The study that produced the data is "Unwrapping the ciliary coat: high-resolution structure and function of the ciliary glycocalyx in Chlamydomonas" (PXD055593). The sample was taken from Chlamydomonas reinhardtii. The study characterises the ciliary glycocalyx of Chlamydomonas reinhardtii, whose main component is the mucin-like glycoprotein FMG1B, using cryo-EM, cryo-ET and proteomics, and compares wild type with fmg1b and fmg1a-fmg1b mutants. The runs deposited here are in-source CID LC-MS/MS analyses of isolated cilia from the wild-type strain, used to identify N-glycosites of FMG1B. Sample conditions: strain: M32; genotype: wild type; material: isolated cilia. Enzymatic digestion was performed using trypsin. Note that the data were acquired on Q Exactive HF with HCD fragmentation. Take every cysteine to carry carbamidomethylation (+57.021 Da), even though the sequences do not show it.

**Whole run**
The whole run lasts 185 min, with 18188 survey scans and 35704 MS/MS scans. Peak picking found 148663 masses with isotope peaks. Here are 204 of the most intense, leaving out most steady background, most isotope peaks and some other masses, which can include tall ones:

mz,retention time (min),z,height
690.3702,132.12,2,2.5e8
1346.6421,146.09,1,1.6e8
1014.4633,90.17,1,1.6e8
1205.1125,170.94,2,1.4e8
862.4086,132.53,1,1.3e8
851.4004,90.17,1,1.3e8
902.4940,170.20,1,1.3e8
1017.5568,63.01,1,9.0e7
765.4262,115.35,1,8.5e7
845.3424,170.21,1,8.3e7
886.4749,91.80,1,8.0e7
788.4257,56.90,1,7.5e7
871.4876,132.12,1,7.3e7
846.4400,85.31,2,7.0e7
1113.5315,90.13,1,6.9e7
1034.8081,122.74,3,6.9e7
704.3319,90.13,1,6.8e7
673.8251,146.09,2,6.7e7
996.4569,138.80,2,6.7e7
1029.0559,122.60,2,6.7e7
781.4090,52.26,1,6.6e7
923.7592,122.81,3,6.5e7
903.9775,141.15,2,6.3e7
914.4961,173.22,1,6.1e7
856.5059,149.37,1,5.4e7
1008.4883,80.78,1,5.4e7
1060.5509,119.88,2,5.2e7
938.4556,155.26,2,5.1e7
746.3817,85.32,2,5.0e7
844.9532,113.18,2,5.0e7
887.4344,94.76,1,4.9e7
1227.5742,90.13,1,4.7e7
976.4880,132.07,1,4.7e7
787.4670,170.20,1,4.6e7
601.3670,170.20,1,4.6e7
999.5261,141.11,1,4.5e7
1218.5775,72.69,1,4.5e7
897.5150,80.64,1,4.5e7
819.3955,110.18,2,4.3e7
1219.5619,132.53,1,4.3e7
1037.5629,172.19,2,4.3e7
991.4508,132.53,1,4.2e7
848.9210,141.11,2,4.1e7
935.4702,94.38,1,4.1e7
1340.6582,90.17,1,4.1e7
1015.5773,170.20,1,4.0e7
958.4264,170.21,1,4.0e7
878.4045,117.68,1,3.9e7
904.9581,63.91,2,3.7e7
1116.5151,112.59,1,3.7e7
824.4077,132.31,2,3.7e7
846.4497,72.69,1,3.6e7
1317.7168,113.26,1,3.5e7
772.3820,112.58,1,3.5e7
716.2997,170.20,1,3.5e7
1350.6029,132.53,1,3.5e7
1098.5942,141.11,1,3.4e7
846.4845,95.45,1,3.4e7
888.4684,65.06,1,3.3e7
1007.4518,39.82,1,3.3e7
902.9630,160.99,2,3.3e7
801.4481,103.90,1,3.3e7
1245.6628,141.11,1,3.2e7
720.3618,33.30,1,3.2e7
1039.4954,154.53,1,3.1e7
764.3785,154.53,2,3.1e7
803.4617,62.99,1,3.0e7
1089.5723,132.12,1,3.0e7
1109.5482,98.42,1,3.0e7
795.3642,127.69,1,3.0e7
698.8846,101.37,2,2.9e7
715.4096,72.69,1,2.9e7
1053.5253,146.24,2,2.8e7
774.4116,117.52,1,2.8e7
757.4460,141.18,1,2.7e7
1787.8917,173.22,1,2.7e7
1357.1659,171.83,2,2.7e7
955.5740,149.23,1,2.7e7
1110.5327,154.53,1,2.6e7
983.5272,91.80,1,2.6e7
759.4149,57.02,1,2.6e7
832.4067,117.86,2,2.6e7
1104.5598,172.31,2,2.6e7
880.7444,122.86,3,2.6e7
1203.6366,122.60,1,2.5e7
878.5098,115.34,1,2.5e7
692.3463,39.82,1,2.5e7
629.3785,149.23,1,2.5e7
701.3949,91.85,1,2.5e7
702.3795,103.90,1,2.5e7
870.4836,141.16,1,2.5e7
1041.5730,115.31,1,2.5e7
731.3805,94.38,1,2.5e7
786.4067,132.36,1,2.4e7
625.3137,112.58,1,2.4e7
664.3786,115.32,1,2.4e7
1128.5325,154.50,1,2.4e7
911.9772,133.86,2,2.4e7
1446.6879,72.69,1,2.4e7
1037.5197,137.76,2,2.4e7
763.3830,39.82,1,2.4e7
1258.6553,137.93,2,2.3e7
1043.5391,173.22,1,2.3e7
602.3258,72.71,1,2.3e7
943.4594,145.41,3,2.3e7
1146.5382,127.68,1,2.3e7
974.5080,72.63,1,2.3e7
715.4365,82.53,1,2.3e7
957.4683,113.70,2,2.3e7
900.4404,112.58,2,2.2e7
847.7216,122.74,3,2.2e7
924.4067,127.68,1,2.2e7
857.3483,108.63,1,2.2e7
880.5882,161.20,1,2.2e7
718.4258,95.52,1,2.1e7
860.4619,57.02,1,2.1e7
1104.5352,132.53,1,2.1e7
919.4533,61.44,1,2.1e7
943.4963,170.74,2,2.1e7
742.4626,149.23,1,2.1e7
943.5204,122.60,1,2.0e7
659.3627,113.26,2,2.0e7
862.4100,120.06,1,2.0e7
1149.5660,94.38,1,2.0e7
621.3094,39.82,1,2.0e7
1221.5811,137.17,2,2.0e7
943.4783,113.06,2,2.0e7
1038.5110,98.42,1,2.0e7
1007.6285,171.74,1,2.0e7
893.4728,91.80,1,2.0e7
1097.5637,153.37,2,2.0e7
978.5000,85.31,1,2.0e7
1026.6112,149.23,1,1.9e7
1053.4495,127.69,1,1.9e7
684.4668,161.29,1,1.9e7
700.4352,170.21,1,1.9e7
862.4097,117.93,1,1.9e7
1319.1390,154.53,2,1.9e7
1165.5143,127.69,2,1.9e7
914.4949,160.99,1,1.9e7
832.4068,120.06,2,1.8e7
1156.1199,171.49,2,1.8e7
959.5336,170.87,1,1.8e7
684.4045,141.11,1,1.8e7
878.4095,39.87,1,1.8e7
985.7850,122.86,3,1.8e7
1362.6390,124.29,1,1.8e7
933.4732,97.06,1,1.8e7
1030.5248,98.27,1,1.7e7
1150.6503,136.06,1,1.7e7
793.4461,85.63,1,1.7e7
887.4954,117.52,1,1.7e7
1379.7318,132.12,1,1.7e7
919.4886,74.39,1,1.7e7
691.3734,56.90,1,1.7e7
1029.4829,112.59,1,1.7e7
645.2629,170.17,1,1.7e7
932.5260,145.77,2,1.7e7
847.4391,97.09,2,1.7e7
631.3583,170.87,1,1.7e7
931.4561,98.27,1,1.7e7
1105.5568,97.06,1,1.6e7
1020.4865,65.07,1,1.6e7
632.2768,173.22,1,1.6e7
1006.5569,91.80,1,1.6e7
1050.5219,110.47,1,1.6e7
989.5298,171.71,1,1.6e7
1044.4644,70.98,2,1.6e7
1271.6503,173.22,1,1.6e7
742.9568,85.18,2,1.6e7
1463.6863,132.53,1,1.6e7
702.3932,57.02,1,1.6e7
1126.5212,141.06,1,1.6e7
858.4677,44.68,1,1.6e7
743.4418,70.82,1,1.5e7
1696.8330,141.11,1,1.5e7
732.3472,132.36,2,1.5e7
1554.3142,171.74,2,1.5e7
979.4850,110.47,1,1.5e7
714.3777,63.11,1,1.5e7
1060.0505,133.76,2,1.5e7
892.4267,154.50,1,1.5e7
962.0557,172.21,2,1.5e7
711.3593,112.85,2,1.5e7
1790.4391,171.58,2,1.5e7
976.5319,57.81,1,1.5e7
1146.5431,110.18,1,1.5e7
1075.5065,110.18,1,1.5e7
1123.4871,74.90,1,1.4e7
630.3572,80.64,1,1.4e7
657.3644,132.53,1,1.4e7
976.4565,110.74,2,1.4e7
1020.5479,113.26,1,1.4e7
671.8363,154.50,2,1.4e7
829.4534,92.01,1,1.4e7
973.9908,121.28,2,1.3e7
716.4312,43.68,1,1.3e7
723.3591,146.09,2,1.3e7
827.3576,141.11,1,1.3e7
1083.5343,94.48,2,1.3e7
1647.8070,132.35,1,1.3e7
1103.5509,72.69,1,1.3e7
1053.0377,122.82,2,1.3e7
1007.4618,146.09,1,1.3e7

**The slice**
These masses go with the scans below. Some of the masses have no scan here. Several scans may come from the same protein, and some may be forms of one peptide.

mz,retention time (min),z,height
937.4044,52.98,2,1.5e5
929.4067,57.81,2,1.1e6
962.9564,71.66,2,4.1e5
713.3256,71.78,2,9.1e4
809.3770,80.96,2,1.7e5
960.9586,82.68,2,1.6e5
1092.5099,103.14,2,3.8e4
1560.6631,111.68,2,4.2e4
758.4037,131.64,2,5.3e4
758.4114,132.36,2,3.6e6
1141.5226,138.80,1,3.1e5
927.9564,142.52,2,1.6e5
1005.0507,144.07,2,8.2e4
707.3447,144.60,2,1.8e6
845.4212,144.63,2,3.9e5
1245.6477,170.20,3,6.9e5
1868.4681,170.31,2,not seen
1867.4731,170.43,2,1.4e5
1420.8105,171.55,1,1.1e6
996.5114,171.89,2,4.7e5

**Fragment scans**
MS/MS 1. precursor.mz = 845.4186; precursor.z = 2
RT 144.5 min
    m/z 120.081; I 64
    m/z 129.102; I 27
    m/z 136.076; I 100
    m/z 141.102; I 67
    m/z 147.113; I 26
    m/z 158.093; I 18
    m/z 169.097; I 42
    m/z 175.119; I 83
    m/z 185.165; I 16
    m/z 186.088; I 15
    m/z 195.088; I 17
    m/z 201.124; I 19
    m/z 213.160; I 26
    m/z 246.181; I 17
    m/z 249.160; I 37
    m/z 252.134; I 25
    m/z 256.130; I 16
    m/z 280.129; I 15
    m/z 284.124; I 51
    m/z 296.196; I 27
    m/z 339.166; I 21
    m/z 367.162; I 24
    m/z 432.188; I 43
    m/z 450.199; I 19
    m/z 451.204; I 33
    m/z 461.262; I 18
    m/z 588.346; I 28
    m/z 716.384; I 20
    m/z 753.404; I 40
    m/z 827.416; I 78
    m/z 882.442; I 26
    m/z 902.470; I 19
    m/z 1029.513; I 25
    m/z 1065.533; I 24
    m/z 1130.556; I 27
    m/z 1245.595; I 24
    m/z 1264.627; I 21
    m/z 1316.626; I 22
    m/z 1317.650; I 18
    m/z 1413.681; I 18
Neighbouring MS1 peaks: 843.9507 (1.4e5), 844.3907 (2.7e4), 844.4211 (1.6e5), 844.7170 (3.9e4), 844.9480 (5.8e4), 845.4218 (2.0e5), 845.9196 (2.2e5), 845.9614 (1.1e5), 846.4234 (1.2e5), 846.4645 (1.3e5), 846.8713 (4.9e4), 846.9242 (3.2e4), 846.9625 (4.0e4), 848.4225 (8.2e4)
Assignment: IYPADTFEGQFVFR
Conf.: 99%
Peak assignments:
175.119,y1 +R
753.404,y6
882.442,y7 +E
1029.513,y8 +F
1130.556,y9 +T
1245.595,y10 +D
1316.626,y11 +A
1413.681,y12 +P
158.093,y1-NH3
249.160,a2
284.124,PAD internal
120.081,imm F
136.076,imm Y

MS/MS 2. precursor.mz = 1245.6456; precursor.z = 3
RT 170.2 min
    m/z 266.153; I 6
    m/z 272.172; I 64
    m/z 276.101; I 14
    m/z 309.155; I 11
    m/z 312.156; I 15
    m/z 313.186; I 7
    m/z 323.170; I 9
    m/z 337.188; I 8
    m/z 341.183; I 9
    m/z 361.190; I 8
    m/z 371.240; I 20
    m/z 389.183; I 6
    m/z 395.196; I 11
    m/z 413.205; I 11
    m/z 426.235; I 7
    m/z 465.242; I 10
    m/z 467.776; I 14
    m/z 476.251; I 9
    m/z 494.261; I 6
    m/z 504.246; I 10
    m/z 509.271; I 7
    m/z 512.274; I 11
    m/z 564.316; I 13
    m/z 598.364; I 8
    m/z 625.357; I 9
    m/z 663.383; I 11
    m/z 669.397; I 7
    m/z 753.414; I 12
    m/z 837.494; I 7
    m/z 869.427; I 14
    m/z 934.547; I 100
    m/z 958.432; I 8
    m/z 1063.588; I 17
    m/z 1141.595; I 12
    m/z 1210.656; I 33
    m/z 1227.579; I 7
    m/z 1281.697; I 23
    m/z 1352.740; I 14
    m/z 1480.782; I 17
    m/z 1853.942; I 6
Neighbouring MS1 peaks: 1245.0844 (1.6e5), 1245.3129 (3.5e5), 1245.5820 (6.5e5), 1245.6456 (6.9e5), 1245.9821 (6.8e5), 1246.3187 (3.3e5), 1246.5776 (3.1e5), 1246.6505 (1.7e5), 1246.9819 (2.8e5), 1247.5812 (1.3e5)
Assignment: SMGLPVDTVLQPQTVTAAAASSQGAAAFEPPAAGAVVPR isolated at M+1
Conf.: 70%
Alternative assignments: SMGLPVDTVLQPQ[+0.9840]TVTAAAASSQGAAAFEPPAAGAVVPR (confidence 15%)
Either deamidation, or the instrument picked a heavier isotope.
Peak assignments (best match):
272.172,y2 +PR
371.240,y3 +V
598.364,y6 +GAV
669.397,y7 +A
837.494,y9 +PA
934.547,y10 +P
467.776,y10²⁺
1063.588,y11 +E
1210.656,y12 +F
1281.697,y13 +A
1352.740,y14 +A
1480.782,y16 +GA
1853.942,y20
276.101,b3 +SMG
389.183,b4 +L
1141.595,b11
361.190,a4
312.156,PVD internal
337.188,PPAA internal
413.205,PVDT internal
426.235,PQTV internal
465.242,PPAAGA internal
512.274,PVDTV internal
625.357,PVDTVL internal

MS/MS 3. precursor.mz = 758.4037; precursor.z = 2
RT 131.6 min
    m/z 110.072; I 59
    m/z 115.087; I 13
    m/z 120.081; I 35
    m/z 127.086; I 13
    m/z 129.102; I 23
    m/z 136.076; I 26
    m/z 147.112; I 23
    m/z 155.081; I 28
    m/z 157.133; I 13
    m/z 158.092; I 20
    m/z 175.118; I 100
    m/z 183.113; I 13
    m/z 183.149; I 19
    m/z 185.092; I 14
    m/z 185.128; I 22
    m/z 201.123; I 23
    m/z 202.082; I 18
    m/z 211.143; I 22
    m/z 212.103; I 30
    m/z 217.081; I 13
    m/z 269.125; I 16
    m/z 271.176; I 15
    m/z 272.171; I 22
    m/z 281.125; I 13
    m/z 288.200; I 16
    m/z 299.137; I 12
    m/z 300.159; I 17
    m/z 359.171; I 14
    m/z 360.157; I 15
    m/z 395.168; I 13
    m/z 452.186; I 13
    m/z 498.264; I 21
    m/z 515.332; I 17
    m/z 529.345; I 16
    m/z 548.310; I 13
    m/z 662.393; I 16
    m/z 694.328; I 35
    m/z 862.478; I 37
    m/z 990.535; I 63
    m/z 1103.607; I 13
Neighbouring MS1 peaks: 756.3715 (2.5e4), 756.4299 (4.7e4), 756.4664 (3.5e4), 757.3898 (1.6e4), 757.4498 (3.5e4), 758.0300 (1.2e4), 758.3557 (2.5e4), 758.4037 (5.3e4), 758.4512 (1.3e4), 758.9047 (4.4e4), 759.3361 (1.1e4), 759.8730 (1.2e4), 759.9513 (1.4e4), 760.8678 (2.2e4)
Assignment: PGGSGGLGAAEFGAVLR
Conf.: 99%
Peak assignments:
175.118,y1 +R
288.200,y2 +L
515.332,y5 +GAV
662.393,y6 +F
862.478,y8 +AE
990.535,y10 +GA
1103.607,y11 +L
155.081,b2 +PG
212.103,b3 +G
299.137,b4 +S
158.092,y1-NH3
271.176,y2-NH3
281.125,b4-H2O
395.168,b6-H2O
127.086,a2
202.082,GGS internal
120.081,imm F

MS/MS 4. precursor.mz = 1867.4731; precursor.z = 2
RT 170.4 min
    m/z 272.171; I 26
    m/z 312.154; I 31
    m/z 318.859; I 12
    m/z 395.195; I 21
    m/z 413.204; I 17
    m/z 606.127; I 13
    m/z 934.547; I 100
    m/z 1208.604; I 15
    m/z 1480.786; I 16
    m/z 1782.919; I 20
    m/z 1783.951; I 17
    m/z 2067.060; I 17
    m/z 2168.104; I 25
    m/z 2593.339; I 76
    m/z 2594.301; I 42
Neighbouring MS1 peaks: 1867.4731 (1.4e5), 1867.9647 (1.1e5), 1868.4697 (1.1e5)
Assignment: SMGLPVDTVLQPQTVTAAAASSQGAAAFEPPAAGAVVPR
Conf.: 60%
Peak assignments:
272.171,y2 +PR
934.547,y10
1480.786,y16
1782.919,y19 +SSQ
2067.060,y23
2168.104,y24 +T
2593.339,y28
312.154,PVD internal
395.195,EPPA internal
413.204,PVDT internal

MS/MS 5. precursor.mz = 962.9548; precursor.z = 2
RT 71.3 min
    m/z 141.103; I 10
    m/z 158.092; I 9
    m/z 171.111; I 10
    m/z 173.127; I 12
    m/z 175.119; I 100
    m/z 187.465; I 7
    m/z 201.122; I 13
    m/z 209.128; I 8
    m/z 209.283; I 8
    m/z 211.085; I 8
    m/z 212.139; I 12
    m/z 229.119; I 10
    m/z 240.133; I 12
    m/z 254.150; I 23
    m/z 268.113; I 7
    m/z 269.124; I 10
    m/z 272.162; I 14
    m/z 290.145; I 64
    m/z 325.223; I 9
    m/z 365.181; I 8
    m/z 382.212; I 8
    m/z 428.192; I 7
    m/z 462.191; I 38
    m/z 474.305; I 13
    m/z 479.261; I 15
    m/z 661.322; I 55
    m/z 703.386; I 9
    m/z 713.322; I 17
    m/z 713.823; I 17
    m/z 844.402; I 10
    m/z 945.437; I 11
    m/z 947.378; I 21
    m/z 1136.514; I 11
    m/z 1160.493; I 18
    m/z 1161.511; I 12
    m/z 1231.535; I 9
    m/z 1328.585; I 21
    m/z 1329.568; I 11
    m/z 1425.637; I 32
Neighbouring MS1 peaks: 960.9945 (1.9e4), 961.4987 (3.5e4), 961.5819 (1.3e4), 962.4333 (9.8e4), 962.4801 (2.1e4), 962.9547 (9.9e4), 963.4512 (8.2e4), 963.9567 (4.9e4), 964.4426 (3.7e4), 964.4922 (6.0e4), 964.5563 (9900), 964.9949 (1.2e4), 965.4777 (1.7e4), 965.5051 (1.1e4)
Assignment: LGTVEPPAGGVGGGAAGDGDDR
Conf.: 90%
Peak assignments:
175.119,y1 +R
290.145,y2 +D
462.191,y4 +GD
947.378,y11
1160.493,y14 +GGV
1231.535,y15 +A
1328.585,y16 +P
1425.637,y17 +P
713.322,y17²⁺
171.111,b2 +LG
272.162,b3 +T
158.092,y1-NH3
254.150,b3-H2O
173.127,TV-CO internal
201.122,TV internal
229.119,VE internal
479.261,PPAGGV internal
713.823,y17²⁺ M+1

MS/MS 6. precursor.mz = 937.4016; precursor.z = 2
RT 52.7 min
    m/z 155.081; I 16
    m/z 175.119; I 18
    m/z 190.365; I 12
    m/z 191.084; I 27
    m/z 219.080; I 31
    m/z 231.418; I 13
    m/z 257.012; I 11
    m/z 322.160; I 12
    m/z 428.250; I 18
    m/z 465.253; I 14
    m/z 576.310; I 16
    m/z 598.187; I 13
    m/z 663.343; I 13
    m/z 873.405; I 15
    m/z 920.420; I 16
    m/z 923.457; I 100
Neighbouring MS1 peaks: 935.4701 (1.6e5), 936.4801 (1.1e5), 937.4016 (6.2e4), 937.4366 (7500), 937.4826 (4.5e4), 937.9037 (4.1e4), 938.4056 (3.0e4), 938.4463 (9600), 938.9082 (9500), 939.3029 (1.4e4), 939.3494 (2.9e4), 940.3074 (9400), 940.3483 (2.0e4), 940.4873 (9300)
Assignment: M[+15.9949]AGGTGGGGSSDPYSGGSSLR
Conf.: 90%
Peak assignments:
175.119,y1 +R
576.310,y6
663.343,y7 +S
923.457,y9 +PY
219.080,b2 +M[+15.9949]A
155.081,b2-CH4SO
191.084,a2

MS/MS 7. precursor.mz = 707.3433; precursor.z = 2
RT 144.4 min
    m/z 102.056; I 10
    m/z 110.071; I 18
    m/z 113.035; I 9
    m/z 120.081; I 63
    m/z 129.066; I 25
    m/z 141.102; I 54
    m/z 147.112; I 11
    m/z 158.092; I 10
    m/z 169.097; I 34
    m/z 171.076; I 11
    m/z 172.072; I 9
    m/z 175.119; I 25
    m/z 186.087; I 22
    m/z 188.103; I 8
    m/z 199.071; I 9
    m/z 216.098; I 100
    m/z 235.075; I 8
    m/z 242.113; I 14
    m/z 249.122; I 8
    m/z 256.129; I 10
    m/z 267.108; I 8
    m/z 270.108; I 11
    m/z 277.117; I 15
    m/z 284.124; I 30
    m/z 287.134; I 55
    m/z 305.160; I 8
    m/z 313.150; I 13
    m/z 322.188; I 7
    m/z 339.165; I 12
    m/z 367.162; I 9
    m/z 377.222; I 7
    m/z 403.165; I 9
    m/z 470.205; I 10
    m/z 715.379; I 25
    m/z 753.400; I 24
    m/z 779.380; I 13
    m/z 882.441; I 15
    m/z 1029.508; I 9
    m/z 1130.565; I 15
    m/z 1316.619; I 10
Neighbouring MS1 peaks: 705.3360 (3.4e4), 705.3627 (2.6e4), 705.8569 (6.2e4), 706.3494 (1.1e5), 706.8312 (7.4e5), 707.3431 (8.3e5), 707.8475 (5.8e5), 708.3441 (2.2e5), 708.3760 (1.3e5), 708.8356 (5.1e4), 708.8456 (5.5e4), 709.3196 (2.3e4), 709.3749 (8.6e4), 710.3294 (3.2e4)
Against scan 1, the neutral mass is about 276.15 Da lighter. The two peak together, so the shorter may have broken off the longer in the ion source. The peaks in common include scan 1's y1, y6, y7, y8, y9 and y11.
Assignment: PADTFEGQFVFR
Conf.: 99%
Peak assignments:
175.119,y1 +R
322.188,y2 +F
753.400,y6
882.441,y7 +E
1029.508,y8 +F
1130.565,y9 +T
1316.619,y11 +AD
169.097,b2 +PA
284.124,b3 +D
158.092,y1-NH3
305.160,y2-NH3
367.162,b4-H2O
141.102,a2
256.129,a3
186.087,GQ internal
249.122,TF internal
277.117,FE internal
102.056,imm E
120.081,imm F

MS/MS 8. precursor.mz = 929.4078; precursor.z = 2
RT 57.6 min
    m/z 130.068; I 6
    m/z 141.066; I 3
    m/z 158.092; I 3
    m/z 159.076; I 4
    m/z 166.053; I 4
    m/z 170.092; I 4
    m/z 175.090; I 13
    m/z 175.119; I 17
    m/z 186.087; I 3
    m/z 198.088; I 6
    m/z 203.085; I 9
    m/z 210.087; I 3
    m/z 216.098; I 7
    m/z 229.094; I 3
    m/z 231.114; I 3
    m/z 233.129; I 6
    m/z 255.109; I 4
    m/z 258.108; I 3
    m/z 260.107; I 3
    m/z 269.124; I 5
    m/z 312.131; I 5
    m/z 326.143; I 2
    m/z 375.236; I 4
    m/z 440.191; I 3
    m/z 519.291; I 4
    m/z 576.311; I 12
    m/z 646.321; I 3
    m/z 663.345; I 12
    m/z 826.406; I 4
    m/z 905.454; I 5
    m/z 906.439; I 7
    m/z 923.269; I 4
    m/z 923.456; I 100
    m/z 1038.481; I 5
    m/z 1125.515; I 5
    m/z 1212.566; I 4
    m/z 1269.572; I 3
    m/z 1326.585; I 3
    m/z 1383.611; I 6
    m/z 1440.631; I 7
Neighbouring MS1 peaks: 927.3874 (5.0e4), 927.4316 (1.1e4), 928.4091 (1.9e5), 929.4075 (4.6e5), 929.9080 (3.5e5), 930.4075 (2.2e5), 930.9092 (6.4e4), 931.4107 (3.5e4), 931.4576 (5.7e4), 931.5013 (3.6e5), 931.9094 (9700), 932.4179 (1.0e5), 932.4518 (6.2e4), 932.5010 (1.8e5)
Compared with scan 6, this peptide measures about 15.99 Da lighter. The peaks in common include scan 6's y1, y6, y7 and y9.
Assignment: MAGGTGGGGSSDPYSGGSSLR
Conf.: 99%
Peak assignments:
175.119,y1 +R
375.236,y3 +SL
519.291,y5 +GS
576.311,y6 +G
663.345,y7 +S
826.406,y8 +Y
923.456,y9 +P
1038.481,y10 +D
1125.515,y11 +S
1269.572,y13 +GS
1326.585,y14 +G
1383.611,y15 +G
1440.631,y16 +G
203.085,b2 +MA
260.107,b3 +G
158.092,y1-NH3
646.321,y7-NH3
905.454,y9-H2O
906.439,y9-NH3
175.090,a2
141.066,GT-H2O internal
159.076,GT internal
186.087,AGG internal
198.088,GGT-H2O internal
216.098,GGT internal
229.094,GGGG internal

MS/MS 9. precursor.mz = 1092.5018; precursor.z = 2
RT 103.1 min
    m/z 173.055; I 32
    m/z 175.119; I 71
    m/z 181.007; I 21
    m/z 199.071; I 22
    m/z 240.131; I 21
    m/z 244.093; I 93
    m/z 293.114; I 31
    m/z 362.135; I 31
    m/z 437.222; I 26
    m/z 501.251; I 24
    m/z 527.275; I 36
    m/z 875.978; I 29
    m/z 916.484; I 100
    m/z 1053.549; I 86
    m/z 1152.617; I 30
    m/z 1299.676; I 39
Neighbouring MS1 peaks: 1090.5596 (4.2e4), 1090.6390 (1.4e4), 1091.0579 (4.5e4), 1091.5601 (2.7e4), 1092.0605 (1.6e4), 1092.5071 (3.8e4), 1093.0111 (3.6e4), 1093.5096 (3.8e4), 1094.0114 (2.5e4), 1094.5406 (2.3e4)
Assignment: DGAYYEGEFVHGEIVGQGTR
Conf.: 90%
Peak assignments:
175.119,y1 +R
916.484,y9
1053.549,y10 +H
527.275,y10²⁺
1152.617,y11 +V
1299.676,y12 +F
173.055,b2 +DG
244.093,b3 +A
293.114,YE internal

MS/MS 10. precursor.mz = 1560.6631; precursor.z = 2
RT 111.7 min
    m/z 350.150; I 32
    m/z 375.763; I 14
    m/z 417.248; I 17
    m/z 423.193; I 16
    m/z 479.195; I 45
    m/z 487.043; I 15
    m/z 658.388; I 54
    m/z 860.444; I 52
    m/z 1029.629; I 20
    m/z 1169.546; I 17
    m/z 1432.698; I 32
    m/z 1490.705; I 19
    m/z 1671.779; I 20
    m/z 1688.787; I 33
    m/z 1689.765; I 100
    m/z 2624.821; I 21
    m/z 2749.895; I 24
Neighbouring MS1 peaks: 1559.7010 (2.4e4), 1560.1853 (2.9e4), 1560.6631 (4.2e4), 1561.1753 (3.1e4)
Assignment: none found

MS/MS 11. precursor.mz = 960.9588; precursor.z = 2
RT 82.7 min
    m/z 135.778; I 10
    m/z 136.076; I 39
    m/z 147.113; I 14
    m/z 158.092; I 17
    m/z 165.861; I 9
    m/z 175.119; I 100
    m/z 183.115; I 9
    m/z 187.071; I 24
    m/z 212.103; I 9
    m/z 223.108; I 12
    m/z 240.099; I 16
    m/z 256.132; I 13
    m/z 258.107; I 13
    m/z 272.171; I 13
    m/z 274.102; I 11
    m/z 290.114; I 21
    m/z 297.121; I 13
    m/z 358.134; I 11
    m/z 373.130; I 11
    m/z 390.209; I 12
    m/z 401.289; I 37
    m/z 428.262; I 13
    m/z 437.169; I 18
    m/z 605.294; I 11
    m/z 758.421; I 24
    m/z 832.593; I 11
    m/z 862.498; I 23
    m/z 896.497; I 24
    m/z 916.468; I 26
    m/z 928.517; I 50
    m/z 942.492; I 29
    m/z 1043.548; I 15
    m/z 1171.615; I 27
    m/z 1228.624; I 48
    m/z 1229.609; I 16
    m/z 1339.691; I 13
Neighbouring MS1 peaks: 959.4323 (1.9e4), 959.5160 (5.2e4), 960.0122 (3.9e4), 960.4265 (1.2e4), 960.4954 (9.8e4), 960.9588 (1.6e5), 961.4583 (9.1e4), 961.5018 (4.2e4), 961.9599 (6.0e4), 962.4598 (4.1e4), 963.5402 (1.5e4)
Assignment: YSGEQQGGADAVNQDILR
Conf.: 90%
Peak assignments:
175.119,y1 +R
401.289,y3 +IL
758.421,y6 +NQD
928.517,y8 +AV
1043.548,y9 +D
1171.615,y11 +GA
1228.624,y12 +G
437.169,b4
158.092,y1-NH3
290.114,b3-H2O
223.108,a2
187.071,GE internal
240.099,EQ-H2O internal
258.107,EQ internal
274.102,SGE internal
358.134,NQD internal
136.076,imm Y

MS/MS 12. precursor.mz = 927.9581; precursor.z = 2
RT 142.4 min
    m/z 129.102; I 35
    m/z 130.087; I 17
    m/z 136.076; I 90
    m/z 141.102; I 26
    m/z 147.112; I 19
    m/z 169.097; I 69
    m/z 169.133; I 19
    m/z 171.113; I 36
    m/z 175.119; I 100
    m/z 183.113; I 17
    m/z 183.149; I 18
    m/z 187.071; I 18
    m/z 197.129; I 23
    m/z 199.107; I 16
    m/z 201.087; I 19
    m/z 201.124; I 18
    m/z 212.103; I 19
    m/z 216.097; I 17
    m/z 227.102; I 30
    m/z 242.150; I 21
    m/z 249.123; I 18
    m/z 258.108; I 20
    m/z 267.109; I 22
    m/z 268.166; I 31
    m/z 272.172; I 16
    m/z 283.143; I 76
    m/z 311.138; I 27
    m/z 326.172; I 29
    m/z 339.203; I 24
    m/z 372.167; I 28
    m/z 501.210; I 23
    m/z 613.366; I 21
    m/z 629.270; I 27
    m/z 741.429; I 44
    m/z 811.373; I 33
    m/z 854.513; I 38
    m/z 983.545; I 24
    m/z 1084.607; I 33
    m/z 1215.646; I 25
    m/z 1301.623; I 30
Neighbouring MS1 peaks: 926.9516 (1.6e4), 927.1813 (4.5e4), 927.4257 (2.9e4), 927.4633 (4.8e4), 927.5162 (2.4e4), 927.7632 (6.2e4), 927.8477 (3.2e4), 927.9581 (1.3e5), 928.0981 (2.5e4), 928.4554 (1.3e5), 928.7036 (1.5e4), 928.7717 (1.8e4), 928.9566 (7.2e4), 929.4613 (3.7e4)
Assignment: YFEEAMTELGAPEVLR
Conf.: 99%
Peak assignments:
175.119,y1 +R
613.366,y5
741.429,y7 +GA
854.513,y8 +L
983.545,y9 +E
1084.607,y10 +T
1215.646,y11 +M
311.138,b2 +YF
283.143,a2
242.150,LGA internal
326.172,PEV internal
339.203,LGAP internal
136.076,imm Y

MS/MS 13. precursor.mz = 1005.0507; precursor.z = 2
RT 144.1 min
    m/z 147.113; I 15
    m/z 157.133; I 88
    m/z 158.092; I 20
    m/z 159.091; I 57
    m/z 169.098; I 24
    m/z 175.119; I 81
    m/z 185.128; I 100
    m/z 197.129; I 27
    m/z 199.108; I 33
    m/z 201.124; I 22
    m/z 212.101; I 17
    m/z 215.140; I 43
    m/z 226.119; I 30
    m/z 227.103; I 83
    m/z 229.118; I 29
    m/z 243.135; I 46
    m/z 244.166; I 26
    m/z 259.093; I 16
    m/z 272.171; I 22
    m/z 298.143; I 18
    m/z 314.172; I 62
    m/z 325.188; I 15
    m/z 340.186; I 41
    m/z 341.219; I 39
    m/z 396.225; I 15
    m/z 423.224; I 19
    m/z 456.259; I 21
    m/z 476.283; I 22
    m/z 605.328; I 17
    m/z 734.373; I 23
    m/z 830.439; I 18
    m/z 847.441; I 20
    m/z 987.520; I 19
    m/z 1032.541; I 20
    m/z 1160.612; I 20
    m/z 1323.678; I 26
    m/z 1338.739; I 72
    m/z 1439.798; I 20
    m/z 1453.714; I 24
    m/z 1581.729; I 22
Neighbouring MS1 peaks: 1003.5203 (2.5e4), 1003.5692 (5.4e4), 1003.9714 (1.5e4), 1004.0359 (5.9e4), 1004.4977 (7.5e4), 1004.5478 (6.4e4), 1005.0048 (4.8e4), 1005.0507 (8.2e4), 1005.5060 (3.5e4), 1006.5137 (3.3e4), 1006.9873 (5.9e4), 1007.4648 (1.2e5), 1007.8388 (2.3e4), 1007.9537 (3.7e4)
Assignment: ASAPELTPQVLASLSSPPSR isolated at M+1
Conf.: 65%
Alternative assignments: IASSVSERQRLAAAGHTVR (confidence 10%)
The evidence is split between these peptides.
Peak assignments (best match):
175.119,y1 +R
456.259,y4 +PPS
830.439,y8
1338.739,y13
1439.798,y14 +T
158.092,y1-NH3
212.101,b3-H2O
1160.612,b12-H2O
298.143,APE internal
325.188,PQV internal
340.186,PEL internal
341.219,QVL internal

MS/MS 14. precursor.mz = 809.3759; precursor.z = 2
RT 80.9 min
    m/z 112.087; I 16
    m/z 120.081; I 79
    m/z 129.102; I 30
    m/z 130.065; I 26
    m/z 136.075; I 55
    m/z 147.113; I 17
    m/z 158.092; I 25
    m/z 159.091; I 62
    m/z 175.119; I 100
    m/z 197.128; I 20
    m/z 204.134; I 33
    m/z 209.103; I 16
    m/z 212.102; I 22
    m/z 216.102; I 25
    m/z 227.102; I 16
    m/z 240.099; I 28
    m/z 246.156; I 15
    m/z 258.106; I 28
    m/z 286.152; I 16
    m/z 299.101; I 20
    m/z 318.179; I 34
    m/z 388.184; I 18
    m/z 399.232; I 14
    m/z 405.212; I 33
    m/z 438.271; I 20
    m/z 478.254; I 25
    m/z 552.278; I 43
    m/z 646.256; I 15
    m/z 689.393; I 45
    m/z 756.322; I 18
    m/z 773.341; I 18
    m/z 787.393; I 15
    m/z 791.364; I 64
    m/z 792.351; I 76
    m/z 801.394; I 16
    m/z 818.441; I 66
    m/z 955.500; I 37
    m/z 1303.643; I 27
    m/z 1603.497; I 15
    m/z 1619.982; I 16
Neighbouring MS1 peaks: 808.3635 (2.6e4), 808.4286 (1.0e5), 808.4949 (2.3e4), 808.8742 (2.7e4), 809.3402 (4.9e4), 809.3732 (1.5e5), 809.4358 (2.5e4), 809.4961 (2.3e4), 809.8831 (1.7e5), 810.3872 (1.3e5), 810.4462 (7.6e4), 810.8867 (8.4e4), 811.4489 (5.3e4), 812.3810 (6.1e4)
Assignment: unidentified

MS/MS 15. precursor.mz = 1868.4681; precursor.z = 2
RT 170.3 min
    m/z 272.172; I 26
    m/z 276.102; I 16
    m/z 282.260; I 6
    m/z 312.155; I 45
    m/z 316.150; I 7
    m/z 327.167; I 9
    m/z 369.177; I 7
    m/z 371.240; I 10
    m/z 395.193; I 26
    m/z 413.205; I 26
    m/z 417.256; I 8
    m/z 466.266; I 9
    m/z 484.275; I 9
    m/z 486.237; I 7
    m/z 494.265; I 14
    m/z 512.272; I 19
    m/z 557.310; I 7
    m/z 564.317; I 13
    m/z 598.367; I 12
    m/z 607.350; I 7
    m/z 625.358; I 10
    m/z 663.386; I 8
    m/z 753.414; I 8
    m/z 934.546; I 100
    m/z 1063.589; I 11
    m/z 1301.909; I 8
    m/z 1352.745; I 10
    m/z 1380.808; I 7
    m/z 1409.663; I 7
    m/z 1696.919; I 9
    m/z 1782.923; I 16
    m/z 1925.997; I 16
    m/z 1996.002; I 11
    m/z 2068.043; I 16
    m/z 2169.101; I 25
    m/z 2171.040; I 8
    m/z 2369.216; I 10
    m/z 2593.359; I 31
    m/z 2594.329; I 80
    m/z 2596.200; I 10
Assignment: SMGLPVDTVLQPQTVTAAAASSQ[+0.9840]GAAAFEPPAAGAVVPR isolated at M+1
Conf.: 75%
Alternative assignments: SMGLPVDTVLQPQ[+0.9840]TVTAAAASSQGAAAFEPPAAGAVVPR isolated at M+1 (confidence 10%)
Peak assignments (best match):
272.172,y2 +PR
371.240,y3 +V
598.367,y6 +GAV
934.546,y10
1063.589,y11 +E
1352.745,y14 +AAF
2068.043,y23
2169.101,y24 +T
2369.216,y26 +TV
2594.329,y28 +PQ
276.102,b3 +SMG
486.237,b5 +LP
312.155,PVD internal
316.150,VDT internal
327.167,PQT internal
395.193,EPPA internal
413.205,PVDT internal
512.272,PVDTV internal
625.358,PVDTVL internal

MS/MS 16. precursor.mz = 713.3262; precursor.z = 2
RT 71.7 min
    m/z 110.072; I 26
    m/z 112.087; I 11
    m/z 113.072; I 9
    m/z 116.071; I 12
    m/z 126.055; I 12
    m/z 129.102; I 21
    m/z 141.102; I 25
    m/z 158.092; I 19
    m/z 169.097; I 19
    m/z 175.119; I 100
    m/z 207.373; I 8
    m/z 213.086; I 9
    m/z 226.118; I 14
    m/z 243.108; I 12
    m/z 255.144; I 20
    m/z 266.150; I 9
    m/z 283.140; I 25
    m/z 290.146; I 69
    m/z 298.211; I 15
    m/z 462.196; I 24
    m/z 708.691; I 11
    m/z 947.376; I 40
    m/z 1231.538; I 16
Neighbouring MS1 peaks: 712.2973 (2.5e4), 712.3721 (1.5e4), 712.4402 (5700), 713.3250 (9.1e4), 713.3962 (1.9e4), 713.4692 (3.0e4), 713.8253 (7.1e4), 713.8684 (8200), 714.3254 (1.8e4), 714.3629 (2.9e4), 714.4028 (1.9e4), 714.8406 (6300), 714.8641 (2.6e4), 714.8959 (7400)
Against scan 5, the neutral mass is about 499.26 Da lighter. The peaks in common include that scan's y1, y2, y4, y11 and y15.
Assignment: PPAGGVGGGAAGDGDDR
Conf.: 90%
Peak assignments:
175.119,y1 +R
290.146,y2 +D
462.196,y4 +GD
947.376,y11
1231.538,y15
266.150,b3 +PPA
158.092,y1-NH3
141.102,PA-CO internal
169.097,PA internal
226.118,PAG internal
243.108,GGGA internal
283.140,PAGG internal
112.087,imm R-NH3

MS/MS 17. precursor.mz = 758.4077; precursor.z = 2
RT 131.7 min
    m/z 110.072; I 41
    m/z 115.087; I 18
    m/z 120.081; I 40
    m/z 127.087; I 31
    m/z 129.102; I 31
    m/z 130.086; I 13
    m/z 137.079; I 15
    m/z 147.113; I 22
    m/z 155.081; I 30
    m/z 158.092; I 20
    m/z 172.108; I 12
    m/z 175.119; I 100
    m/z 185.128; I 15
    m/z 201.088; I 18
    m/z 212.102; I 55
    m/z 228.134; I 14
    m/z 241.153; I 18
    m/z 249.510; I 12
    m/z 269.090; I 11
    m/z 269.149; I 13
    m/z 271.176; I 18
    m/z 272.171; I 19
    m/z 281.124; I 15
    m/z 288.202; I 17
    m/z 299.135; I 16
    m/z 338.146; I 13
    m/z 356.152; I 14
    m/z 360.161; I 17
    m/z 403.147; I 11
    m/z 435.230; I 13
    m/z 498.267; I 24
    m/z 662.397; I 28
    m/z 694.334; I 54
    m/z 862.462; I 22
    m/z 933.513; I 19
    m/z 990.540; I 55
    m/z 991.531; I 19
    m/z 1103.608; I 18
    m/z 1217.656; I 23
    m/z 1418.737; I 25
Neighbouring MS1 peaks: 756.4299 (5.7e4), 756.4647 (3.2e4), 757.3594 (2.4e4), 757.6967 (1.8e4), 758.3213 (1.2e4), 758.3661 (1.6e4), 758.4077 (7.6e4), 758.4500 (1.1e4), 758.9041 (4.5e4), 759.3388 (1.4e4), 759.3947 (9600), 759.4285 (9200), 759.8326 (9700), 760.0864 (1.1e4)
Same precursor as scan 3 and at about the same time. Shared peaks include scan 3's b2, b3, b4, y1, y2, y6, y10 and y11.
Assignment: PGGSGGLGAAEFGAVLR
Conf.: 99%
Peak assignments:
175.119,y1 +R
288.202,y2 +L
662.397,y6
933.513,y9 +AAE
990.540,y10 +G
1103.608,y11 +L
1217.656,y13 +GG
1418.737,y16 +GGS
155.081,b2 +PG
212.102,b3 +G
299.135,b4 +S
356.152,b5 +G
158.092,y1-NH3
271.176,y2-NH3
281.124,b4-H2O
338.146,b5-H2O
127.087,a2
201.088,AE internal
228.134,GGL internal
120.081,imm F

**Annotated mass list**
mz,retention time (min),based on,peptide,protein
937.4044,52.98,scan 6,M[+15.9949]AGGTGGGGSSDPYSGGSSLR,Uncharacterized protein (A8HPD5)
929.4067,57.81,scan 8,MAGGTGGGGSSDPYSGGSSLR,Uncharacterized protein (A8HPD5)
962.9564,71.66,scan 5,LGTVEPPAGGVGGGAAGDGDDR,PAS domain-containing protein (A0A2K3DGM5)
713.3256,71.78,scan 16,PPAGGVGGGAAGDGDDR,PAS domain-containing protein (A0A2K3DGM5)
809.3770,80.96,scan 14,unknown,-
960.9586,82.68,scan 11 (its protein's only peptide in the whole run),YSGEQQGGADAVNQDILR,EF-hand domain-containing protein (A0A2K3DIJ7) (rests on one peptide)
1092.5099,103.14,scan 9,DGAYYEGEFVHGEIVGQGTR,Uncharacterized protein (A0A2K3CU52)
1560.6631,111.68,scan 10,unknown,-
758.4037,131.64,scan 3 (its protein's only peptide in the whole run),PGGSGGLGAAEFGAVLR,EF-hand domain-containing protein (A0A2K3CRD3) (rests on one peptide)
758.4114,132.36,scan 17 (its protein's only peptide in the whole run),PGGSGGLGAAEFGAVLR,EF-hand domain-containing protein (A0A2K3CRD3) (rests on one peptide)
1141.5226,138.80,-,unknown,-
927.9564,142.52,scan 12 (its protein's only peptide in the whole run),YFEEAMTELGAPEVLR,Globin (A0A2K3CTN8) (rests on one peptide)
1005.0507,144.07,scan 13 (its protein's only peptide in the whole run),ASAPELTPQVLASLSSPPSR isolated at M+1 (uncertain),"EF-hand domain-containing protein (A0A2K3CRD3), if the peptide is right (rests on one peptide)"
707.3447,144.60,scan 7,PADTFEGQFVFR,PAS domain-containing protein (A0A2K3DGM5)
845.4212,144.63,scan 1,IYPADTFEGQFVFR,PAS domain-containing protein (A0A2K3DGM5)
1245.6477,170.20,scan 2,SMGLPVDTVLQPQTVTAAAASSQGAAAFEPPAAGAVVPR isolated at M+1 (uncertain),Uncharacterized protein (A8HPD5)
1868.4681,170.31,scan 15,SMGLPVDTVLQPQTVTAAAASSQ[+0.9840]GAAAFEPPAAGAVVPR isolated at M+1 (uncertain),Uncharacterized protein (A8HPD5)
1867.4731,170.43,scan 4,SMGLPVDTVLQPQTVTAAAASSQGAAAFEPPAAGAVVPR (uncertain),"Uncharacterized protein (A8HPD5), if the peptide is right"
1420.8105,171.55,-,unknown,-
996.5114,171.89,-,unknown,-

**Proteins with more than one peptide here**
- Scans 1, 5, 7 and 16: 4 peptides of PAS domain-containing protein (CHLRE_08g362100v5, A0A2K3DGM5). These scans cover residues 2149-2162 and 2797-2818 of its 2848 residues.
- Scans 2, 6, 8 and 15: 2 peptides of Uncharacterized protein (CHLRE_01g012800v5, A8HPD5). These scans cover residues 312-350 and 372-392 of its 447 residues. Scan 4 may belong here too.